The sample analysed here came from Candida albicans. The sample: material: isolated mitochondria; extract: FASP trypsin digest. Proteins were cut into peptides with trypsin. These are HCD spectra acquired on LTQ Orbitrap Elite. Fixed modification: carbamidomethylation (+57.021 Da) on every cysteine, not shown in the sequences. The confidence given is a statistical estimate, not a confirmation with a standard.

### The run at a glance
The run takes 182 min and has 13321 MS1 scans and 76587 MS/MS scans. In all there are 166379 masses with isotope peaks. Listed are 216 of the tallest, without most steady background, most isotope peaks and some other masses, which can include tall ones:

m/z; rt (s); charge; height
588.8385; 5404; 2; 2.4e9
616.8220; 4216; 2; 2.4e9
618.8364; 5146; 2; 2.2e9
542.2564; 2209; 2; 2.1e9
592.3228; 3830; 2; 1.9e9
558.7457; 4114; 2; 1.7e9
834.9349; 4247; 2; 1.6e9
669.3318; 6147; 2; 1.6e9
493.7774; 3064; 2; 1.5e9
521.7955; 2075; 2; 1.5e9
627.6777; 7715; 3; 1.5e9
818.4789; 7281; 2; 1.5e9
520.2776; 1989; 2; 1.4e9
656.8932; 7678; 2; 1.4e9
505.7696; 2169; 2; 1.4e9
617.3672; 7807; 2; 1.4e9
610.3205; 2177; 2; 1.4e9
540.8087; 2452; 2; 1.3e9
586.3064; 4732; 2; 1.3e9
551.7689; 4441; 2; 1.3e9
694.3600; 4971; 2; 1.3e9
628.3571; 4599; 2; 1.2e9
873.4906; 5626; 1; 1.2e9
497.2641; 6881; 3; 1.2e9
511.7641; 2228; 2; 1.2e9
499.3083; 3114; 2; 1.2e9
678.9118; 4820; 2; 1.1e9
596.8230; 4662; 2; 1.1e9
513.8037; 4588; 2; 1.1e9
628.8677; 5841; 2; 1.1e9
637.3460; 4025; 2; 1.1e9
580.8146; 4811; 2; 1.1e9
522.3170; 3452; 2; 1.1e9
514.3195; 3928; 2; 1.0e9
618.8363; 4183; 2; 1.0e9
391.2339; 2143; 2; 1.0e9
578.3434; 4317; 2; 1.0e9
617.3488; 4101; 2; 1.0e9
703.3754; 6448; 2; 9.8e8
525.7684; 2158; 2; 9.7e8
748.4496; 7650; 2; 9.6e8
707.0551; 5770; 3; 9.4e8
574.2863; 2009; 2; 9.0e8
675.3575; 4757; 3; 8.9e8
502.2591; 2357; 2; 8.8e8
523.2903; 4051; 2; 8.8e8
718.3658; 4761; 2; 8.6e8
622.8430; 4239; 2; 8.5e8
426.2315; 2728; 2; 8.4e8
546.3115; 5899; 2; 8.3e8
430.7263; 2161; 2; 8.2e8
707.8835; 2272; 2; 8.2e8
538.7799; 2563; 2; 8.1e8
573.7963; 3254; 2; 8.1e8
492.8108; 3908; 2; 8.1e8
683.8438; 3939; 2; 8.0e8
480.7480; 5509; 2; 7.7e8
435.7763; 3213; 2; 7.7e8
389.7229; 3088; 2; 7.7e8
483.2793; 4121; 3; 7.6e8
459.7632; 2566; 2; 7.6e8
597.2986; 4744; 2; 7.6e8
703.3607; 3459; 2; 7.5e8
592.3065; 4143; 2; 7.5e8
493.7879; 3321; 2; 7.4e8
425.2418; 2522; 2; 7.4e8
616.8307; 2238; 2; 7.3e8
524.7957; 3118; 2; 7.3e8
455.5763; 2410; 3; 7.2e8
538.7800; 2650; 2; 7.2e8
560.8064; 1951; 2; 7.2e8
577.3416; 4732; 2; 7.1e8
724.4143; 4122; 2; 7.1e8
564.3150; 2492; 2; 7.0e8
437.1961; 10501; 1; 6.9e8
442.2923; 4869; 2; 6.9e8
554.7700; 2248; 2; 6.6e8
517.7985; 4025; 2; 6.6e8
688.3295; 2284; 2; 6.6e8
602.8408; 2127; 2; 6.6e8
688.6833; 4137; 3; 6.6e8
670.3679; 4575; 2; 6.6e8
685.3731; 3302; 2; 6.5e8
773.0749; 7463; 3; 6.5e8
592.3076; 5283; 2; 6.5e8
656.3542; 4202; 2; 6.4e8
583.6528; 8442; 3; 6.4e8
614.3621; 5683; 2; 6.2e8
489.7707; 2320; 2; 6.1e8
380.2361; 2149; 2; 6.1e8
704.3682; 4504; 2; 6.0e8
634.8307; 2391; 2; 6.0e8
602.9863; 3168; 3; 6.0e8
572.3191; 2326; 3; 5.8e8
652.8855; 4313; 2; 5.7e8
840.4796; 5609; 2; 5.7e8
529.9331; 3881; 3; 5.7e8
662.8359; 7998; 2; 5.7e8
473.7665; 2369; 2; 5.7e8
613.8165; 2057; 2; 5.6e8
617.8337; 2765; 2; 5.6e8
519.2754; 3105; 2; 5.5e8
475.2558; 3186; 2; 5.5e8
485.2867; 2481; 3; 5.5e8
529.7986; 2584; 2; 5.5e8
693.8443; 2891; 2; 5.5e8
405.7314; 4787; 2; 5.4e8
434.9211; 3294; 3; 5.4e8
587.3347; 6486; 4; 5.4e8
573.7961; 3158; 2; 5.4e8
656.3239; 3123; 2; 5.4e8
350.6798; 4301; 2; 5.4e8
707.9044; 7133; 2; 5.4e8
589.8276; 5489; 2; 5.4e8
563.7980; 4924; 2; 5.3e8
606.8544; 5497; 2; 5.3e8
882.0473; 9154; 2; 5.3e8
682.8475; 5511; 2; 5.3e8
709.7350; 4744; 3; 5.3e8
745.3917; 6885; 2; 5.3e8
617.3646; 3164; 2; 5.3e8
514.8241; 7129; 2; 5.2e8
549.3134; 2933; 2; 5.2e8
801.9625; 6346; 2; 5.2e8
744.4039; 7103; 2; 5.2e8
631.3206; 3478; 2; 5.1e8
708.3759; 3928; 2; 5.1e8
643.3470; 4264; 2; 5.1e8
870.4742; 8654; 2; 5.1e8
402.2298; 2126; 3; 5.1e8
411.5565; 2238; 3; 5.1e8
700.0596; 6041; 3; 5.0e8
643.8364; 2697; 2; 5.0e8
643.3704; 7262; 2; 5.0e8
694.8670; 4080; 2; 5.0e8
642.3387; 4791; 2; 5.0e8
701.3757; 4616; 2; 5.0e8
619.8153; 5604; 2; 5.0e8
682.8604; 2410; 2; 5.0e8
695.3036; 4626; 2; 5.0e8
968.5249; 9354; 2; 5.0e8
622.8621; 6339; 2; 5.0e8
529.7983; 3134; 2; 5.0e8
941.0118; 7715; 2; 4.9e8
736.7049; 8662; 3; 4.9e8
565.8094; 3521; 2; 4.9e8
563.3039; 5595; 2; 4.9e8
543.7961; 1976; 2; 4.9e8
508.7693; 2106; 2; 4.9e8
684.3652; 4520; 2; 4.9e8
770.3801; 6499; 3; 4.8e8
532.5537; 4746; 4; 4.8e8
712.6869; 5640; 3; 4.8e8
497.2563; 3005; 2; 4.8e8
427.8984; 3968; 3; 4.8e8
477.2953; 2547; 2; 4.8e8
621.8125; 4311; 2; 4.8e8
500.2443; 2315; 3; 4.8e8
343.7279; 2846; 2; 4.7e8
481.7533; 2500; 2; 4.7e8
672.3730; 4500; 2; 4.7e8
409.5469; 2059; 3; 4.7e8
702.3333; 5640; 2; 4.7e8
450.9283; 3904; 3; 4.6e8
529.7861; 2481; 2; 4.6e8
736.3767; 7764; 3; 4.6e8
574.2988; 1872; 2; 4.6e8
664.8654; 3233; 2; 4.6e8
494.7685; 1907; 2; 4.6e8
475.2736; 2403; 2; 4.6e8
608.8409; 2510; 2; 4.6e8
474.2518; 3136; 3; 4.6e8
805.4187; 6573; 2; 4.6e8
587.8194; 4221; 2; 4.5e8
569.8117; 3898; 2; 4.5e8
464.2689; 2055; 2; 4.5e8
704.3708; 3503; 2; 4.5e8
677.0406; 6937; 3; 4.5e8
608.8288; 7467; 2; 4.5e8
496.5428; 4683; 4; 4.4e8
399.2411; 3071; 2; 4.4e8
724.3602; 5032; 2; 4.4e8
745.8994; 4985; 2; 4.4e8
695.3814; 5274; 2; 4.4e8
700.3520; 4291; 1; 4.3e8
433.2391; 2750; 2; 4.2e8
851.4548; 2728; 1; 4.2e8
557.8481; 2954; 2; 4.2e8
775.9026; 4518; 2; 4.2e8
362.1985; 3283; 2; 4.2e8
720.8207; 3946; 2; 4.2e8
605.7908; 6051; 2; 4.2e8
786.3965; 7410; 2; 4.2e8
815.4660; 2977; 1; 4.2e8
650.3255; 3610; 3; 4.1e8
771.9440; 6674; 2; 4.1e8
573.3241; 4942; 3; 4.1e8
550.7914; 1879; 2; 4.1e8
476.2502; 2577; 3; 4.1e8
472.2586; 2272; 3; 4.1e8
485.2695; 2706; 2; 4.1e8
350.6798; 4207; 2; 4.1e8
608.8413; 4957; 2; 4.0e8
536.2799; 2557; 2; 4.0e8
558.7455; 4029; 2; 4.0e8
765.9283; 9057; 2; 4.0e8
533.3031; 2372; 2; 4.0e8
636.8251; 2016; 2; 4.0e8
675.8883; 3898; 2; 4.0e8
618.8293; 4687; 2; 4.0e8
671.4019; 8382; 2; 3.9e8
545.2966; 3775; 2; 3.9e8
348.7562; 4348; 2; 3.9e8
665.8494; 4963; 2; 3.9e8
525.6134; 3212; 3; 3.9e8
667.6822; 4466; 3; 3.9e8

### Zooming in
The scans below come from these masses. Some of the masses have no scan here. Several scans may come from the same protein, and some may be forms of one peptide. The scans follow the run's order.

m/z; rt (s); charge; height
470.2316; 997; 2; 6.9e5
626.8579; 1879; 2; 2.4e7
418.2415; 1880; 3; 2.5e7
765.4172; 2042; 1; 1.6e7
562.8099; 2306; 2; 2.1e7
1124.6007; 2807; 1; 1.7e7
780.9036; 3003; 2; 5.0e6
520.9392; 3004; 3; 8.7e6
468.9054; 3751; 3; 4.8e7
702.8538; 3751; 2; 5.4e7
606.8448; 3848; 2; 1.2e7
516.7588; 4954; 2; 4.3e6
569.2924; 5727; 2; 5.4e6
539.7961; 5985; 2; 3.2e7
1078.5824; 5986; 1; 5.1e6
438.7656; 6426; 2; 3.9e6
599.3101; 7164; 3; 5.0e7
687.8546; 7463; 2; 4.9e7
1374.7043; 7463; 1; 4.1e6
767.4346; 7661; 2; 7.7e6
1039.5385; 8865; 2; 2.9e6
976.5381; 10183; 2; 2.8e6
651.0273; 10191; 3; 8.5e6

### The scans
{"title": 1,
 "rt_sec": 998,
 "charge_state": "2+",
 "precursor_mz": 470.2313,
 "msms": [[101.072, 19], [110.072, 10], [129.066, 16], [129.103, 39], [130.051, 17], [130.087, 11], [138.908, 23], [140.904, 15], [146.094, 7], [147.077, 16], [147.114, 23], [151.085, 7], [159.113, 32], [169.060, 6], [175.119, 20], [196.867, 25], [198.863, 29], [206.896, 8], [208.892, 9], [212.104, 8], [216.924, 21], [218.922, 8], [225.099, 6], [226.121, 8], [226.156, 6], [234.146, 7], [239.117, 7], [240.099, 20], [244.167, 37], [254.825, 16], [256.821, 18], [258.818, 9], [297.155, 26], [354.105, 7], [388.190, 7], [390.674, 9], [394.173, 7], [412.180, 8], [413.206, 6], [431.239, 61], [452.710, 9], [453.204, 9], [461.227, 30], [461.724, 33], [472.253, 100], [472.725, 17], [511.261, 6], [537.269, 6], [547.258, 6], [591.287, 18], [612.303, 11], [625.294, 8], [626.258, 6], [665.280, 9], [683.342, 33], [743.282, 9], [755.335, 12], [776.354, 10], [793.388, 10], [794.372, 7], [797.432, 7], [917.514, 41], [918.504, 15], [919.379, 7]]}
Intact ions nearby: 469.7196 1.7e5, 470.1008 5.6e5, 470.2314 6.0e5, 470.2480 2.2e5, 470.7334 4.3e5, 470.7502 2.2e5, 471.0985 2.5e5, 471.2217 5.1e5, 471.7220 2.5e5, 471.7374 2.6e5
First choice: QQATVDKQ with a sodium ion in place of a proton (+21.982 Da); the site is not settled - fairly high, 90%
From: Mitochondrial 15S rRNA processing factor CCM1 (PPR4, A0A1D8PN34)
Peak assignments:
101.072  a_1
129.066  y_1-H2O
130.051  y_1-NH3
147.077  y_1
239.117  b_2-H2O
240.099  b_2-NH3
388.190  b_7-H2O(2+)
394.173  y_3-H2O
412.180  y_3
461.227  parent-H2O(2+)
461.724  parent-NH3(2+)
511.261  b_5-NH3
612.303  y_5
665.280  b_6
683.342  y_6
776.354  b_7-NH3
793.388  b_7
794.372  y_7-NH3

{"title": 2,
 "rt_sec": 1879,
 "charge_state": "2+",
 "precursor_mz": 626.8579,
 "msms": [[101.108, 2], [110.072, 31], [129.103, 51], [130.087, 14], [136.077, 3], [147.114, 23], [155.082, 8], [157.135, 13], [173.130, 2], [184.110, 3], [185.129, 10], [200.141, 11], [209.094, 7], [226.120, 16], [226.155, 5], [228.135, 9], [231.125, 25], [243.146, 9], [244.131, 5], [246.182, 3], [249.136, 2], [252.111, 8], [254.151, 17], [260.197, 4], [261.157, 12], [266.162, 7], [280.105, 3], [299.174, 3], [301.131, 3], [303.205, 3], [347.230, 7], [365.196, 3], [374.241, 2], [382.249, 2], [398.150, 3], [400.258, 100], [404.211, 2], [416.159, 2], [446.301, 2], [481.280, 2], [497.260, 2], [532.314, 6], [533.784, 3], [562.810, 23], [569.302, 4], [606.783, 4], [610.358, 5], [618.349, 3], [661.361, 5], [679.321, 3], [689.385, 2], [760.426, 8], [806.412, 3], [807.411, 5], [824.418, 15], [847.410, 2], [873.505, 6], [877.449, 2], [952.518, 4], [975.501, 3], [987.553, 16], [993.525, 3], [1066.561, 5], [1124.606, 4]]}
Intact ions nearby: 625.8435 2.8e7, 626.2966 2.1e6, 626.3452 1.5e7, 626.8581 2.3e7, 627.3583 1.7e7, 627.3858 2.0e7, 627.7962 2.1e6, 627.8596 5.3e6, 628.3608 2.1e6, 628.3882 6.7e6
First choice: KHNIAENVSIK - high, 99%
From: Mitochondrial 15S rRNA processing factor CCM1 (PPR4, A0A1D8PN34)
Peak assignments:
101.108  a_1
110.072  imm. H
129.103  y_1-H2O
130.087  y_1-NH3
147.114  y_1
249.136  b_2-NH3
260.197  y_2
266.162  b_2
299.174  internal-NIA
347.230  y_3
365.196  internal-HNI
404.211  b_7(2+)
446.301  y_4
497.260  b_9(2+)
562.810  y_10(2+)
618.349  parent-NH3(2+)
689.385  y_6
760.426  y_7
807.411  b_7
873.505  y_8
975.501  b_9-H2O
987.553  y_9
993.525  b_9
1124.606  y_10

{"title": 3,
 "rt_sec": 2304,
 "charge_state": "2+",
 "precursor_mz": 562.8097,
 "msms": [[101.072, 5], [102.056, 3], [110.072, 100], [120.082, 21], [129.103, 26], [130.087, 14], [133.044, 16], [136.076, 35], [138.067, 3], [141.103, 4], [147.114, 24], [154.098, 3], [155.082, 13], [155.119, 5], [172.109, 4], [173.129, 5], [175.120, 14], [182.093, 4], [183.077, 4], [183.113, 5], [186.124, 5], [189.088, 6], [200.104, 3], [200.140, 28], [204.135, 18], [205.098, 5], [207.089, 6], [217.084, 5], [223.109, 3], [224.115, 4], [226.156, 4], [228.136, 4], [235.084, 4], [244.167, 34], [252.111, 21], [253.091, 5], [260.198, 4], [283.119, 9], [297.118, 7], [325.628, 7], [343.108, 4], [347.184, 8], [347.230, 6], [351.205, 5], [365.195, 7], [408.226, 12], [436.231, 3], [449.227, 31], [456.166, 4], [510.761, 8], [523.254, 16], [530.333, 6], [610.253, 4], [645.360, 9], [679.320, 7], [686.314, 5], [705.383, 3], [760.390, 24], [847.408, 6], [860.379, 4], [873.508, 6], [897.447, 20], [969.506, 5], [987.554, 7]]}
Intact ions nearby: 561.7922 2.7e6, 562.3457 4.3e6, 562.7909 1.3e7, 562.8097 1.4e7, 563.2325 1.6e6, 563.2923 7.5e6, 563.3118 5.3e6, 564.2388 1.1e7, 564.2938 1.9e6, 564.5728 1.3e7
Compared with scan 2, this peptide measures about 128.10 Da lighter. Shared peaks include scan 2's y_1, y_2, y_3, y_8 and y_9. Moved by the same mass: that scan's b_7 to 679.320 (b_6 here).
First choice: HNIAENVSIK - high, 99%
From: Mitochondrial 15S rRNA processing factor CCM1 (PPR4, A0A1D8PN34)
Peak assignments:
102.056  imm. E
110.072  imm. H
129.103  y_1-H2O
130.087  y_1-NH3
147.114  y_1
224.115  a_2
235.084  b_2-NH3
252.111  b_2
260.198  y_2
347.184  b_3-H2O
347.230  y_3
365.195  b_3
436.231  b_4
679.320  b_6
847.408  b_8-H2O
873.508  y_8
987.554  y_9

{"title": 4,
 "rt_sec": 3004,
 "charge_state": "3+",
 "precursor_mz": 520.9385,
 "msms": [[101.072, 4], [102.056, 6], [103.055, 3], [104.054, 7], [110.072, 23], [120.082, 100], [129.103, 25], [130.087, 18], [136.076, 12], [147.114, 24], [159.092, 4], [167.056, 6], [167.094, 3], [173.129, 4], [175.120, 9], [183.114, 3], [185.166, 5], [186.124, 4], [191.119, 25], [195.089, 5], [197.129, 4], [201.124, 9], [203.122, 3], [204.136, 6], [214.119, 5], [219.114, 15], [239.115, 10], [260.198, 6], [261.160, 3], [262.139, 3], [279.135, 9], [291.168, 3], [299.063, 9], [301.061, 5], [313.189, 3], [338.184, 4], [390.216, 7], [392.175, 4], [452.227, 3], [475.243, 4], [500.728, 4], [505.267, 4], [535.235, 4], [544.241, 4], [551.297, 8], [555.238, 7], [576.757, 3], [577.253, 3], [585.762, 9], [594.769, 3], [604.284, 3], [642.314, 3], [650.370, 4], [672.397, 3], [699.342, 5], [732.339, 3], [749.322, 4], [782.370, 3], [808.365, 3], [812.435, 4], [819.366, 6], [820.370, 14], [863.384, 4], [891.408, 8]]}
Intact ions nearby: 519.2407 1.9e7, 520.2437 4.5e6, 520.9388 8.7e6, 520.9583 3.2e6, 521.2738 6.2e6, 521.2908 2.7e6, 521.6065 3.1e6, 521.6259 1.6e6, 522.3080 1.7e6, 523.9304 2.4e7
First choice: RGFNEQMHSTLLK - high, 99%
From: Mitochondrial 15S rRNA processing factor CCM1 (PPR4, A0A1D8PN34)
Peak assignments:
101.072  imm. Q
102.056  imm. E
104.054  imm. M
110.072  imm. H
120.082  imm. F
129.103  y_1-H2O
130.087  y_1-NH3
147.114  y_1
260.198  y_2
475.243  b_4
500.728  b_8(2+)
535.235  b_9-H2O(2+)
544.241  b_9(2+)
585.762  b_10-H2O(2+)
594.769  b_10(2+)
604.284  b_5
699.342  b_12-NH3(2+)
732.339  b_6
812.435  y_7-NH3
863.384  b_7

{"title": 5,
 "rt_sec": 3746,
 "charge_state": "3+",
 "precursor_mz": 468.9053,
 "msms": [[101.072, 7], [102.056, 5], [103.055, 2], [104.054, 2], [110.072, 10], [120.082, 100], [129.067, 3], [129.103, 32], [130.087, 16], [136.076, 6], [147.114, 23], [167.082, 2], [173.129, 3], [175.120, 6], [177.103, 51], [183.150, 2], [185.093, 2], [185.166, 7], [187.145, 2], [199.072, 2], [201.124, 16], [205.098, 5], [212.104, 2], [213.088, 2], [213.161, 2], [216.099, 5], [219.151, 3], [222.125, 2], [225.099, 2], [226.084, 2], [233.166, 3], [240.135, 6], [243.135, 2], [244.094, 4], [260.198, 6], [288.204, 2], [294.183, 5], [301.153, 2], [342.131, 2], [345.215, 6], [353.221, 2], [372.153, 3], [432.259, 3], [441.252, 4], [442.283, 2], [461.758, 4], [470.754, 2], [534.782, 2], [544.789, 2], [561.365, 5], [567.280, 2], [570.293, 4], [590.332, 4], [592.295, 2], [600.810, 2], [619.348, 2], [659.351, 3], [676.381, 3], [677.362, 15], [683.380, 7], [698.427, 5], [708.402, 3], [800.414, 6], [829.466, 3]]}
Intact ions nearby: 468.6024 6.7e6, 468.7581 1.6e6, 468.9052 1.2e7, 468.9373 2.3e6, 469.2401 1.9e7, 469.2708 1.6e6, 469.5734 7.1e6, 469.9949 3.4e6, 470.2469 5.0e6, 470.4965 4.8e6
First choice: GFNEQMHSTLLK - high, 99%
From: Mitochondrial 15S rRNA processing factor CCM1 (PPR4, A0A1D8PN34)
Peak assignments:
101.072  imm. Q
102.056  imm. E
104.054  imm. M
110.072  imm. H
120.082  imm. F
129.103  y_1-H2O
130.087  y_1-NH3
147.114  y_1
177.103  a_2
187.145  y_3(2+)
205.098  b_2
216.099  internal-NE-CO
225.099  internal-HS
226.084  internal-NE-H2O
244.094  internal-NE
260.198  y_2
372.153  internal-NEQ
470.754  y_8-NH3(2+)
534.782  y_9-H2O(2+)
561.365  y_5
592.295  y_10-NH3(2+)
600.810  y_10(2+)
698.427  y_6
829.466  y_7

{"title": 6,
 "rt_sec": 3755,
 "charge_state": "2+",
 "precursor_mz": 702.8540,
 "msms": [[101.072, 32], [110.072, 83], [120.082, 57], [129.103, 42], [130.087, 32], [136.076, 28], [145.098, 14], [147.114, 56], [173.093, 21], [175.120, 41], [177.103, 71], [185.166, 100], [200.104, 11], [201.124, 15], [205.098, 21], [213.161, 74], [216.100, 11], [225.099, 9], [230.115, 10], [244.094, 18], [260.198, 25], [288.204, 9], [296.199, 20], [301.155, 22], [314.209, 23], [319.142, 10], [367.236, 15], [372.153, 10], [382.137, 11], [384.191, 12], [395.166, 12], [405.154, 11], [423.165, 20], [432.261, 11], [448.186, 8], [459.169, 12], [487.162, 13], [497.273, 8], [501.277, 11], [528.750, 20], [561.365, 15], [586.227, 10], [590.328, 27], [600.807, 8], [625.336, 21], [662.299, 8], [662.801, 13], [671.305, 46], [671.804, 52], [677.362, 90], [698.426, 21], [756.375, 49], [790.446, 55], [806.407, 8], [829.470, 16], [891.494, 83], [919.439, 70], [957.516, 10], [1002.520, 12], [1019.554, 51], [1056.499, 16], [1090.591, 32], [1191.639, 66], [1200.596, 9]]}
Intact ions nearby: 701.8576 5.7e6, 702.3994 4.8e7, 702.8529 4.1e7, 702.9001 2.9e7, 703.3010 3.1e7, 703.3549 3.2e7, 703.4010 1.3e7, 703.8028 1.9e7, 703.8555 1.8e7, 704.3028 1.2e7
Same neutral mass as scan 5, in a different charge state and at about the same time. Recurring here: that scan's b_2, y_1, y_2, y_5, y_6, y_7 and y_10(2+).
First choice: GFNEQMHSTLLK - high, 99%
From: Mitochondrial 15S rRNA processing factor CCM1 (PPR4, A0A1D8PN34)
Peak assignments:
101.072  imm. Q
110.072  imm. H
120.082  imm. F
129.103  y_1-H2O
130.087  y_1-NH3
147.114  y_1
177.103  a_2
205.098  b_2
260.198  y_2
319.142  b_3
372.153  internal-NEQ
448.186  b_4
561.365  y_5
600.807  y_10(2+)
698.426  y_6
829.470  y_7
957.516  y_8
Likely also present: IVTAQTISGTGSLR/2 at m/z 702.40, with y_1 175.120, b_2 213.161, y_2 288.204, b_3 314.209, y_4 432.261, y_6 590.328, y_7 677.362, y_8 790.446, y_9 891.494, y_10 1019.554, y_11 1090.591, y_12 1191.639

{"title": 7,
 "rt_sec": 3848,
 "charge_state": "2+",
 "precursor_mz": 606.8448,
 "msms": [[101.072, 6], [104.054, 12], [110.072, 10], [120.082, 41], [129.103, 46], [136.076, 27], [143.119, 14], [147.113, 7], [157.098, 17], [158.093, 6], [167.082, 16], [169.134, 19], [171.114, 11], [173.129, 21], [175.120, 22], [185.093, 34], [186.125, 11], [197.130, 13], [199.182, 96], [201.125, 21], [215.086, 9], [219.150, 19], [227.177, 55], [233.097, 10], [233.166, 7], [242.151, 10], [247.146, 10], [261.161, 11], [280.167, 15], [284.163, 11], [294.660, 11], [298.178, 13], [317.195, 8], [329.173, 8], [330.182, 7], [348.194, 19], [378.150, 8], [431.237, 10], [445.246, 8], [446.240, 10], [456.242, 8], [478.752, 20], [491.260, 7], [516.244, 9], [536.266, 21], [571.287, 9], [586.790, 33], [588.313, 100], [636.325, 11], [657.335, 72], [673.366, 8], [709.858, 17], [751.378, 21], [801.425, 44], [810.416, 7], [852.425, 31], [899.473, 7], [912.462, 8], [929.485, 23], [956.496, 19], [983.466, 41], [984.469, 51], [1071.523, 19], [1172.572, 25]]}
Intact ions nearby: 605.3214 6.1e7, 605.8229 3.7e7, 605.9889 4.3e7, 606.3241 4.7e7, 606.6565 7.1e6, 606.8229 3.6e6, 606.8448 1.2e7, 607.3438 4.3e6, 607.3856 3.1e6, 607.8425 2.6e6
First choice: GLIQGANIEAAR - fairly high, 90%
From: Mitochondrial 15S rRNA processing factor CCM1 (PPR4, A0A1D8PN34)
Peak assignments:
101.072  imm. Q
143.119  a_2
158.093  y_1-NH3
171.114  b_2
175.120  y_1
317.195  y_3
446.240  y_4
456.242  y_9-H2O(2+)
673.366  y_6
801.425  y_8
912.462  y_9-NH3
929.485  y_9
Likely also present: LIMTYPASTGR/2 at m/z 605.32, with b_2 227.177, y_5 491.260, y_6 588.313, y_7 751.378, y_8 852.425, y_9 983.466

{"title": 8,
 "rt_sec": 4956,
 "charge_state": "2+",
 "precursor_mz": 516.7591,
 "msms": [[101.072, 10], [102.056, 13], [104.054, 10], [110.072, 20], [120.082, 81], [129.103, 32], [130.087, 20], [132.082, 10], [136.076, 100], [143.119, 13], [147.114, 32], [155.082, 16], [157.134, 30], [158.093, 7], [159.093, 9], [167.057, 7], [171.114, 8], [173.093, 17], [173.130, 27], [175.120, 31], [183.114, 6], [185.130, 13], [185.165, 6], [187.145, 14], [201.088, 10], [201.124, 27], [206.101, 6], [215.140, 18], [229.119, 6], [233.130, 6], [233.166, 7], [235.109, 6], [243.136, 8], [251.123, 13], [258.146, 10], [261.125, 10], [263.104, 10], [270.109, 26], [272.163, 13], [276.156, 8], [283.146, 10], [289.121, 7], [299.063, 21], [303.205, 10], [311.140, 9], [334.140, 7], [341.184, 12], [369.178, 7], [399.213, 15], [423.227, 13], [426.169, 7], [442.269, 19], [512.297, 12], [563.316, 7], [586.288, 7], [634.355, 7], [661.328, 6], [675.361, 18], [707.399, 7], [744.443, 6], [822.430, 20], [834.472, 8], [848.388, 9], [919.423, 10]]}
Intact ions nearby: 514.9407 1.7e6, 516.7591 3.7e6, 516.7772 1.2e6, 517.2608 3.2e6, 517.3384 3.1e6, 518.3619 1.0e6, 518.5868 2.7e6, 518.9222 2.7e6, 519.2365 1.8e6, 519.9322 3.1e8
First choice: LADFYFEK - high, 99%
From: Mitochondrial 15S rRNA processing factor CCM1 (PPR4, A0A1D8PN34)
Peak assignments:
102.056  imm. E
120.082  imm. F
129.103  y_1-H2O
130.087  y_1-NH3
136.076  imm. Y
147.114  y_1
157.134  a_2
185.130  b_2
258.146  y_2-H2O
272.163  a_3
276.156  y_2
334.140  internal-ADF
423.227  y_3
426.169  internal-DFY
586.288  y_4
848.388  y_6
919.423  y_7

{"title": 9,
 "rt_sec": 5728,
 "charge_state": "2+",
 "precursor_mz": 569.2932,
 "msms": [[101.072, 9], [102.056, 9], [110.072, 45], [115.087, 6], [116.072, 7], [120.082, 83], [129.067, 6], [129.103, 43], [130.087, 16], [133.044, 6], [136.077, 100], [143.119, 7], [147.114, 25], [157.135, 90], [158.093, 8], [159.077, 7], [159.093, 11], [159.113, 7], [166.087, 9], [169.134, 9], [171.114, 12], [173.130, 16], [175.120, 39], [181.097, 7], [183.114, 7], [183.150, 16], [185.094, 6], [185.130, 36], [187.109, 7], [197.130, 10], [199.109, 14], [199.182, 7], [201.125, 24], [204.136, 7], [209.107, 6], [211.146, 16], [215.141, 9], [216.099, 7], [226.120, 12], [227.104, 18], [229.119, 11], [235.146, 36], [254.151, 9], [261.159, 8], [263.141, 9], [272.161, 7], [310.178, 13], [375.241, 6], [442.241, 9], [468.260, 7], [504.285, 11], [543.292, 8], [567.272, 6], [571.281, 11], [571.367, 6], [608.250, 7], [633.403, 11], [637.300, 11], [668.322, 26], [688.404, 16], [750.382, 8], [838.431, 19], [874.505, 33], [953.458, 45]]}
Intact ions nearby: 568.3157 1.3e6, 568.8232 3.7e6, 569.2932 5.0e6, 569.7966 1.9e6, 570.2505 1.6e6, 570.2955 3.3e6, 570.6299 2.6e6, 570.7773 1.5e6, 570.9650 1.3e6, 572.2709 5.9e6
First choice: AIN[Deamidated]GITNFMR - high, 99%
From: Mitochondrial 15S rRNA processing factor CCM1 (PPR4, A0A1D8PN34)
Peak assignments:
120.082  imm. F
157.135  a_2
158.093  y_1-NH3
175.120  y_1
185.130  b_2
272.161  a_3
567.272  y_4
668.322  y_5
838.431  y_7
953.458  y_8

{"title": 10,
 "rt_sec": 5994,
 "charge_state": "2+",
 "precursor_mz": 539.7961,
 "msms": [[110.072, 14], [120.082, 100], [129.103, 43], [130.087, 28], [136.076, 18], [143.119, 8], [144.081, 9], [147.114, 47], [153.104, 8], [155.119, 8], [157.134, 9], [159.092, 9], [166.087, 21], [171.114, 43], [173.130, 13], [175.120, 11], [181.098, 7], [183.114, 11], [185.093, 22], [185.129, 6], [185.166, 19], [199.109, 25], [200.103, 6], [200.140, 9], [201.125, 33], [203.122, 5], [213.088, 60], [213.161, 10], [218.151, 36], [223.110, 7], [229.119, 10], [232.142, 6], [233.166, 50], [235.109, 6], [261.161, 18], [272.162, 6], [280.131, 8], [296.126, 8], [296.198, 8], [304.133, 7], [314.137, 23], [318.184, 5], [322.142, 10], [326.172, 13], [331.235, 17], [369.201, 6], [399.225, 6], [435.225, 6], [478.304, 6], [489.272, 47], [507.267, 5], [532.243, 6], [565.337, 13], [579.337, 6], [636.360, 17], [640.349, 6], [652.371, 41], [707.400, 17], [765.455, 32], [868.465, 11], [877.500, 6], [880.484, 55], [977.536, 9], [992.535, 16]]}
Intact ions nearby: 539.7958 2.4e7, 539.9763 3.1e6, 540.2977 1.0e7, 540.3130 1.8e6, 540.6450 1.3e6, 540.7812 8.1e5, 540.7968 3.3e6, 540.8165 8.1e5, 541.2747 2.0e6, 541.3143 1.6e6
First choice: TPDLSSFLAK - high, 99%
From: Mitochondrial 15S rRNA processing factor CCM1 (PPR4, A0A1D8PN34)
Peak assignments:
120.082  imm. F
129.103  y_1-H2O
130.087  y_1-NH3
147.114  y_1
157.134  internal-LA-CO
171.114  a_2
181.098  b_2-H2O
185.093  internal-PD-CO
185.129  internal-LA
199.109  b_2
200.140  y_2-H2O
201.125  y_2-NH3
213.088  internal-PD
218.151  y_2
229.119  internal-DL
233.166  internal-FL-CO
235.109  internal-SF
261.161  internal-FL
296.126  b_3-H2O
304.133  internal-SSF-H2O
314.137  b_3
322.142  internal-SSF
326.172  internal-PDL
331.235  y_3
435.225  internal-LSSF
478.304  y_4
489.272  y_9(2+)
565.337  y_5
652.371  y_6
765.455  y_7
880.484  y_8
977.536  y_9

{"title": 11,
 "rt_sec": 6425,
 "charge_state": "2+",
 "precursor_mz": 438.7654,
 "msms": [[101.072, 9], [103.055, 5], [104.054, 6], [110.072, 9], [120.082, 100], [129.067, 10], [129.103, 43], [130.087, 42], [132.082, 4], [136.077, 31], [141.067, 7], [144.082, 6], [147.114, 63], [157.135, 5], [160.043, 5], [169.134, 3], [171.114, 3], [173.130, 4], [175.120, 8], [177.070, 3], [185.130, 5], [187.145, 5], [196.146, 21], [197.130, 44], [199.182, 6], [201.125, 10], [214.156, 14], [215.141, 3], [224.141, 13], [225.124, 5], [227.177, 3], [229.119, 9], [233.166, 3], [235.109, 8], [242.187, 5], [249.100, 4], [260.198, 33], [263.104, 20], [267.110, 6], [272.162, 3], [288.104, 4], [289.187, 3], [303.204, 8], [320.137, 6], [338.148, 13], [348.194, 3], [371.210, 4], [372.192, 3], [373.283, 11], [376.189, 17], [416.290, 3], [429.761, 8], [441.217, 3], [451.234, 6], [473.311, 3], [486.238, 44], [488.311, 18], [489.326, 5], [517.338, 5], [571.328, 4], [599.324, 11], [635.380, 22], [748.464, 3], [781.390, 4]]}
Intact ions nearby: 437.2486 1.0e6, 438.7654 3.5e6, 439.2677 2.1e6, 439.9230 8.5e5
First choice: QLFDILK - high, 99%
From: Mitochondrial 15S rRNA processing factor CCM1 (PPR4, A0A1D8PN34)
Peak assignments:
101.072  a_1
120.082  imm. F
129.103  y_1-H2O
130.087  y_1-NH3
147.114  y_1
199.182  internal-IL-CO
201.125  internal-DI-CO
214.156  a_2
224.141  b_2-H2O
225.124  b_2-NH3
227.177  internal-IL
229.119  internal-DI
235.109  internal-FD-CO
242.187  y_2-H2O
260.198  y_2
263.104  internal-FD
371.210  b_3-H2O
372.192  b_3-NH3
373.283  y_3
376.189  internal-LFD
429.761  parent-H2O(2+)
486.238  b_4-H2O
488.311  y_4
599.324  b_5-H2O
635.380  y_5
748.464  y_6

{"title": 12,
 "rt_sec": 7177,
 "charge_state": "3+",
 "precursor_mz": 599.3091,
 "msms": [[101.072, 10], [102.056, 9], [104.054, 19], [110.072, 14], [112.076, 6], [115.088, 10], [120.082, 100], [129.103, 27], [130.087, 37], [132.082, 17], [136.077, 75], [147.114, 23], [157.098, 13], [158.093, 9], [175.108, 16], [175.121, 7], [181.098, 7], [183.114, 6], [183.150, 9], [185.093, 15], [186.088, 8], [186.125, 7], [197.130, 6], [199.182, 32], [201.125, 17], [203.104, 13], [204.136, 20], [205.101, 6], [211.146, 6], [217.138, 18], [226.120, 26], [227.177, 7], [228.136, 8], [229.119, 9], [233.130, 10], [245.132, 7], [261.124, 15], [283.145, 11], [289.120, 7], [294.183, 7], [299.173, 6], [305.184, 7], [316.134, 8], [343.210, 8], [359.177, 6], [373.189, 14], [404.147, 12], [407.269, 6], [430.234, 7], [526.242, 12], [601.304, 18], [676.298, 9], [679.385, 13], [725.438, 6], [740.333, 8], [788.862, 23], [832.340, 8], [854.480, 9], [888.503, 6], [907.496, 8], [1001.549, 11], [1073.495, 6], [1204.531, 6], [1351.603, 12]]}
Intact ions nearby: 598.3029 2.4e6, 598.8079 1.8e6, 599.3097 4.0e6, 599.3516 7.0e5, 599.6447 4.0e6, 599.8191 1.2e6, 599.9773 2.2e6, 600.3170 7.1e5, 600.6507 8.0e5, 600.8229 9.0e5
First choice: TTMINAYFESLHAIGK - fairly high, 90%
From: Mitochondrial 15S rRNA processing factor CCM1 (PPR4, A0A1D8PN34)
Peak assignments:
102.056  imm. E
104.054  imm. M
110.072  imm. H
120.082  imm. F
129.103  y_1-H2O
130.087  y_1-NH3
136.077  imm. Y
147.114  y_1
158.093  internal-NA-CO
175.108  a_2
183.114  internal-SL-H2O
185.093  b_2-H2O
186.088  internal-NA
186.125  y_2-H2O
201.125  internal-SL
203.104  b_2
204.136  y_2
217.138  internal-MI-CO
228.136  internal-IN
245.132  internal-MI
299.173  internal-INA
316.134  b_3-H2O
359.177  internal-MIN
725.438  y_7
854.480  y_8
1001.549  y_9

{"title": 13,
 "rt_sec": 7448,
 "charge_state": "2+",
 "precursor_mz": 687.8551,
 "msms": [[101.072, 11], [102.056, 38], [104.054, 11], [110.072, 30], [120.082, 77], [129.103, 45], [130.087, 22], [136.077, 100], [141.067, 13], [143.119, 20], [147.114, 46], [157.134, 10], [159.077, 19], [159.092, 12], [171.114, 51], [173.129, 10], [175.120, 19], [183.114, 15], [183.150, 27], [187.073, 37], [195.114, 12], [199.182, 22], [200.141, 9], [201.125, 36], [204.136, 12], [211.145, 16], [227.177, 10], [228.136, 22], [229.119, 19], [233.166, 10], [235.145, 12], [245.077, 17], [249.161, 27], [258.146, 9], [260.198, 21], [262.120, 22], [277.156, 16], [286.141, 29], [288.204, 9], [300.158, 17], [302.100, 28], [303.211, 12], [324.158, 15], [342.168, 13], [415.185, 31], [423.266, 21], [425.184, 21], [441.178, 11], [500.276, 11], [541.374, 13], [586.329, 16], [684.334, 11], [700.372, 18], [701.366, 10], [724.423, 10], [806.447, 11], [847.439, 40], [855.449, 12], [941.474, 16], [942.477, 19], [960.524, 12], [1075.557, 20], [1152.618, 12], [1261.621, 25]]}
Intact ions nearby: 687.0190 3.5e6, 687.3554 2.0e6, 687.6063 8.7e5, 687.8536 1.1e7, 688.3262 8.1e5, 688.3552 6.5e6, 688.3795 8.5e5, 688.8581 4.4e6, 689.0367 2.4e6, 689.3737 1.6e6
First choice: LGEDIFNYYIK - high, 99%
From: Mitochondrial 15S rRNA processing factor CCM1 (PPR4, A0A1D8PN34)
Peak assignments:
102.056  imm. E
120.082  imm. F
129.103  y_1-H2O
130.087  y_1-NH3
136.077  imm. Y
143.119  a_2
147.114  y_1
159.077  internal-GE-CO
171.114  b_2
187.073  internal-GE
201.125  internal-DI-CO
229.119  internal-DI
245.077  internal-ED
249.161  internal-YI-CO
260.198  y_2
262.120  internal-FN
277.156  internal-YI
300.158  b_3
302.100  internal-GED
415.185  b_4
423.266  y_3
425.184  internal-FNY
441.178  internal-NYY
586.329  y_4
700.372  y_5
847.439  y_6
960.524  y_7
1075.557  y_8
1261.621  y_10

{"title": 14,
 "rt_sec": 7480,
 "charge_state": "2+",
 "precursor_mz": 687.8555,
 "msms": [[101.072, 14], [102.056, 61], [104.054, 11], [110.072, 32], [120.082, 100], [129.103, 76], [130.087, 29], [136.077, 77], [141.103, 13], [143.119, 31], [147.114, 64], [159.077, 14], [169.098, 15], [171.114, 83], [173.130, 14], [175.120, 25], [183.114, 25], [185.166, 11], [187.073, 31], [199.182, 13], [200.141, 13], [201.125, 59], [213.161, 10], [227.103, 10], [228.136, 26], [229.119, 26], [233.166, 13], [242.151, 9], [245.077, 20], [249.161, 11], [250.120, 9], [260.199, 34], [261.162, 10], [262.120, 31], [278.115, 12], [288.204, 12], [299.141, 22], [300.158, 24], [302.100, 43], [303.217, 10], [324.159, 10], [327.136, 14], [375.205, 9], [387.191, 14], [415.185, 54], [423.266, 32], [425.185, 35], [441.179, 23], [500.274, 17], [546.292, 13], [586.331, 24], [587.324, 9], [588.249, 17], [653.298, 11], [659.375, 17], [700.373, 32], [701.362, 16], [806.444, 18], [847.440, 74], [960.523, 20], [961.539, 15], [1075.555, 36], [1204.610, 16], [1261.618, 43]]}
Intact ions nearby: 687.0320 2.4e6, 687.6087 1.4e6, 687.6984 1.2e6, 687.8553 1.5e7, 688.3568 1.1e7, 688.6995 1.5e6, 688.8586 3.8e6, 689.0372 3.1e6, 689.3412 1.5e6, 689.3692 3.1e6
The same precursor as scan 13. Recurring here: that scan's y_2, y_3, y_4, y_5, y_6, y_7, y_8 and y_10.
First choice: LGEDIFNYYIK - high, 99%
From: Mitochondrial 15S rRNA processing factor CCM1 (PPR4, A0A1D8PN34)
Peak assignments:
102.056  imm. E
120.082  imm. F
129.103  y_1-H2O
130.087  y_1-NH3
136.077  imm. Y
143.119  a_2
147.114  y_1
159.077  internal-GE-CO
171.114  b_2
187.073  internal-GE
201.125  internal-DI-CO
229.119  internal-DI
233.166  internal-IF-CO
245.077  internal-ED
250.120  internal-NY-CO
260.199  y_2
261.162  internal-IF
262.120  internal-FN
278.115  internal-NY
299.141  internal-YY-CO
300.158  b_3
302.100  internal-GED
327.136  internal-YY
375.205  internal-IFN
387.191  a_4
415.185  b_4
423.266  y_3
425.185  internal-FNY
441.179  internal-NYY
586.331  y_4
588.249  internal-FNYY
700.373  y_5
847.440  y_6
960.523  y_7
1075.555  y_8
1261.618  y_10

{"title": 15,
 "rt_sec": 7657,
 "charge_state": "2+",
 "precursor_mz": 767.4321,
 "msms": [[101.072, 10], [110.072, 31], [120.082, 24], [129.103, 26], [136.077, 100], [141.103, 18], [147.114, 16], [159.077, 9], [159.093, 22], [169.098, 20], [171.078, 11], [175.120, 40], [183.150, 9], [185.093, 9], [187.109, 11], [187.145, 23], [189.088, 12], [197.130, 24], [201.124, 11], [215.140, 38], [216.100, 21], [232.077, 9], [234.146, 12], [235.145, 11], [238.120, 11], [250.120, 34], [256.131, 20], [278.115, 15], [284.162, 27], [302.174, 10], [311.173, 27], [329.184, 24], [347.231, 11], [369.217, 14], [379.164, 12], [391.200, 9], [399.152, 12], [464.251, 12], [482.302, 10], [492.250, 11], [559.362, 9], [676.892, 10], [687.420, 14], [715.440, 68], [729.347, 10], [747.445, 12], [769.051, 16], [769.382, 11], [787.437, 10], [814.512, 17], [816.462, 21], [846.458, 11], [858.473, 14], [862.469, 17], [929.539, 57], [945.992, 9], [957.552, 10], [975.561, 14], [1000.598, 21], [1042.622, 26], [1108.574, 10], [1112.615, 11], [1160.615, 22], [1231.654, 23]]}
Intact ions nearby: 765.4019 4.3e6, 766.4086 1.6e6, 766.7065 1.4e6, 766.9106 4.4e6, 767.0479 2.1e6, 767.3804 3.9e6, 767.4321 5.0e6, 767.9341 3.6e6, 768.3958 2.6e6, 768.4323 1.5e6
First choice: LTNYLDVPASLLSK - high, 99%
From: Mitochondrial 15S rRNA processing factor CCM1 (PPR4, A0A1D8PN34)
Peak assignments:
129.103  y_1-H2O
136.077  imm. Y
147.114  y_1
187.145  a_2
197.130  b_2-H2O
215.140  b_2
234.146  y_2
238.120  internal-PAS-H2O
256.131  internal-PAS
311.173  b_3-H2O
329.184  b_3
347.231  y_3
369.217  internal-PASL
379.164  internal-TNY
391.200  internal-NYL
464.251  a_4
482.302  internal-PASLL
492.250  b_4
715.440  y_7
814.512  y_8
929.539  y_9
1042.622  y_10

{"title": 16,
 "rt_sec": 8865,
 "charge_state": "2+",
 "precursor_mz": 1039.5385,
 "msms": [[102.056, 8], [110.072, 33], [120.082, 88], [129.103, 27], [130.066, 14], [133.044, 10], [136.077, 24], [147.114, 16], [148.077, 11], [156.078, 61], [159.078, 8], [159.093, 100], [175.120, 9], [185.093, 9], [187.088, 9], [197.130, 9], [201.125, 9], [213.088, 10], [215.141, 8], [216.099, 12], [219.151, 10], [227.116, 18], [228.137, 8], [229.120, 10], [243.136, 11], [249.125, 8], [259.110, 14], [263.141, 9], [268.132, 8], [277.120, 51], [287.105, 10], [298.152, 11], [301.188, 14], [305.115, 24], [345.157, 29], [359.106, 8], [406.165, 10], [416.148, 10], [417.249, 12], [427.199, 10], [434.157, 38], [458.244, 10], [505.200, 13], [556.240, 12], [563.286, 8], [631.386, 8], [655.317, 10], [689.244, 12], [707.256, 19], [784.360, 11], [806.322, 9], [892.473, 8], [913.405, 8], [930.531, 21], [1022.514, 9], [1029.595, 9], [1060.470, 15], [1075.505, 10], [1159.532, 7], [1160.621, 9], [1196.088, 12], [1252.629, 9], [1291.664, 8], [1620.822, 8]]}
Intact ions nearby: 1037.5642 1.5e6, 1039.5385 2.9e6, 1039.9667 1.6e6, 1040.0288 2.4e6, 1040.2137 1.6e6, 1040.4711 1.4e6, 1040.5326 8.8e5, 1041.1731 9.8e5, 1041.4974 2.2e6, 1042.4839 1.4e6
First choice: SAWLNTNMMVGELTLGNVK - fairly high, 90%
From: Mitochondrial 15S rRNA processing factor CCM1 (PPR4, A0A1D8PN34)
Peak assignments:
102.056  imm. E
129.103  y_1-H2O
147.114  y_1
159.078  b_2
159.093  imm. W
345.157  b_3
417.249  y_4
458.244  b_4
631.386  y_6
655.317  b_6-H2O
930.531  y_9
1029.595  y_10
1160.621  y_11
1291.664  y_12
1620.822  y_15

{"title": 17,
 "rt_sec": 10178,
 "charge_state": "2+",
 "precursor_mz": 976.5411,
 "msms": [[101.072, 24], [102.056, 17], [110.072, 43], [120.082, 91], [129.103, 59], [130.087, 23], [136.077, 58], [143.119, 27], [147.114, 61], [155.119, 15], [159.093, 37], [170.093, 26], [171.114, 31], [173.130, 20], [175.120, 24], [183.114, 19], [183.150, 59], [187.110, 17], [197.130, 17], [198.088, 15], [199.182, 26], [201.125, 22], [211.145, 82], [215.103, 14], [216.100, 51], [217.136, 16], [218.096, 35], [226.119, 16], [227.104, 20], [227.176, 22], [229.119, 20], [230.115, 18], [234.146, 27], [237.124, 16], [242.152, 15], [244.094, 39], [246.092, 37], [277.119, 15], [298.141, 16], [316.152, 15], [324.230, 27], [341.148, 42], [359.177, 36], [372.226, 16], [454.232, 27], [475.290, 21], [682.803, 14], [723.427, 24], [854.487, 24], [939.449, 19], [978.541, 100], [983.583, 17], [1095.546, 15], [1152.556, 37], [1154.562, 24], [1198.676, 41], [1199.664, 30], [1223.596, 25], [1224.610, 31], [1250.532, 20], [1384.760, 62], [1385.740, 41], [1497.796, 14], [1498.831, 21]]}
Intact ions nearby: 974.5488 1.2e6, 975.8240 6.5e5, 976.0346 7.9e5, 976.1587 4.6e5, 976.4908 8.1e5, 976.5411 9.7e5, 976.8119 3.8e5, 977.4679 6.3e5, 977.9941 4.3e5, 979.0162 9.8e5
First choice: NEPIIWNTFIHNLLAR at M+1 - high, 99%
From: Mitochondrial 15S rRNA processing factor CCM1 (PPR4, A0A1D8PN34)
Peak assignments:
102.056  imm. E
110.072  imm. H
120.082  imm. F
159.093  imm. W
175.120  y_1
216.100  a_2
244.094  b_2
324.230  internal-PII
341.148  b_3
454.232  b_4
723.427  y_6
854.487  y_14(2+)
983.583  y_8
1198.676  y_10
1384.760  y_11

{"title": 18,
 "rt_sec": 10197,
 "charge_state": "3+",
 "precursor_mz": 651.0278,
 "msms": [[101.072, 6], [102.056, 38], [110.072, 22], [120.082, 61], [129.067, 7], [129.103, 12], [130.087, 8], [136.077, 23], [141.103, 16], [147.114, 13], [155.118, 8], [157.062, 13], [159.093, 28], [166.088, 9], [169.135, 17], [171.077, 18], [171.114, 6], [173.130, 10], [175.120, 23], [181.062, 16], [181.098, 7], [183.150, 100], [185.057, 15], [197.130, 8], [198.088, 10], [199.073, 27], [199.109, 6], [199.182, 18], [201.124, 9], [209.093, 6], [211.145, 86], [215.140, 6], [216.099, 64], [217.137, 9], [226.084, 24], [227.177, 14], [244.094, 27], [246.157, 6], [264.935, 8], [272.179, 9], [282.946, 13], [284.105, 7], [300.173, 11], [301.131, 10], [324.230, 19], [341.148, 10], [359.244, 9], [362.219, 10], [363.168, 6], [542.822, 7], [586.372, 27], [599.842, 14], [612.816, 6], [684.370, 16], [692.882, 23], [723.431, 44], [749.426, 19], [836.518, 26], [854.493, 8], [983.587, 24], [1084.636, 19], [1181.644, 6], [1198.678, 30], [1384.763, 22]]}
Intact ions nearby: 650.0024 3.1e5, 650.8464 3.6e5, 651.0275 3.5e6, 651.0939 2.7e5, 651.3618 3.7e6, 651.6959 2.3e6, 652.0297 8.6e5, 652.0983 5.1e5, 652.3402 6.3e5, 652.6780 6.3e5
First choice: NEPIIWNTFIHNLLAR - high, 99%
From: Mitochondrial 15S rRNA processing factor CCM1 (PPR4, A0A1D8PN34)
Peak assignments:
102.056  imm. E
110.072  imm. H
120.082  imm. F
159.093  imm. W
175.120  y_1
183.150  internal-PI-CO
199.182  internal-II-CO
211.145  internal-PI
216.099  a_2
226.084  b_2-H2O
227.177  internal-II
244.094  b_2
246.157  y_2
272.179  internal-IW-CO
300.173  internal-IW
301.131  internal-WN
324.230  internal-PII
341.148  b_3
359.244  y_3
362.219  y_6(2+)
363.168  internal-NTF
542.822  y_9(2+)
586.372  y_5
599.842  y_10(2+)
684.370  y_11-NH3(2+)
692.882  y_11(2+)
723.431  y_6
749.426  y_12(2+)
836.518  y_7
854.493  y_14(2+)
983.587  y_8
1084.636  y_9
1181.644  y_10-NH3
1198.678  y_10
1384.763  y_11

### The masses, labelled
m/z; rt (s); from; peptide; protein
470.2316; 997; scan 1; QQATVDKQ and a sodium ion in place of a proton (+21.982 Da), position not fixed by the fragments; PPR4
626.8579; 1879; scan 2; KHNIAENVSIK; PPR4
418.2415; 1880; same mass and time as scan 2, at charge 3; KHNIAENVSIK; PPR4
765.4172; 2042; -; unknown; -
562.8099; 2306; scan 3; HNIAENVSIK; PPR4
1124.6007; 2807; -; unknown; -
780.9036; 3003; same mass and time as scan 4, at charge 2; RGFNEQMHSTLLK; PPR4
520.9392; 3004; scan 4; RGFNEQMHSTLLK; PPR4
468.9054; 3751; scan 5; GFNEQMHSTLLK; PPR4
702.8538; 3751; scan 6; GFNEQMHSTLLK; PPR4
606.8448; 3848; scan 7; GLIQGANIEAAR; PPR4
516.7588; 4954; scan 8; LADFYFEK; PPR4
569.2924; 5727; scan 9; AIN[Deamidated]GITNFMR; PPR4
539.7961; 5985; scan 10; TPDLSSFLAK; PPR4
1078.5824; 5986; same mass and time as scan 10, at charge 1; TPDLSSFLAK; PPR4
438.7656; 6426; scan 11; QLFDILK; PPR4
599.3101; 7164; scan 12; TTMINAYFESLHAIGK; PPR4
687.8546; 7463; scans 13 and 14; LGEDIFNYYIK; PPR4
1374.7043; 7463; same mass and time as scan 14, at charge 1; LGEDIFNYYIK; PPR4
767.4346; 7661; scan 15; LTNYLDVPASLLSK; PPR4
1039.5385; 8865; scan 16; SAWLNTNMMVGELTLGNVK; PPR4
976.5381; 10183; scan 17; NEPIIWNTFIHNLLAR at M+1; PPR4
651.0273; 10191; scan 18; NEPIIWNTFIHNLLAR; PPR4

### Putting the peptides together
- Scans 1, 2, 3, 4, 5, 6, 7, 8, 9, 10, 11, 12, 13, 14, 15, 16, 17 and 18: 15 peptides of Mitochondrial 15S rRNA processing factor CCM1 (PPR4, A0A1D8PN34). These scans cover residues 521-567, 577-608, 614-643, 647-662, 666-673, 729-742 and 746-753 of its 753 residues.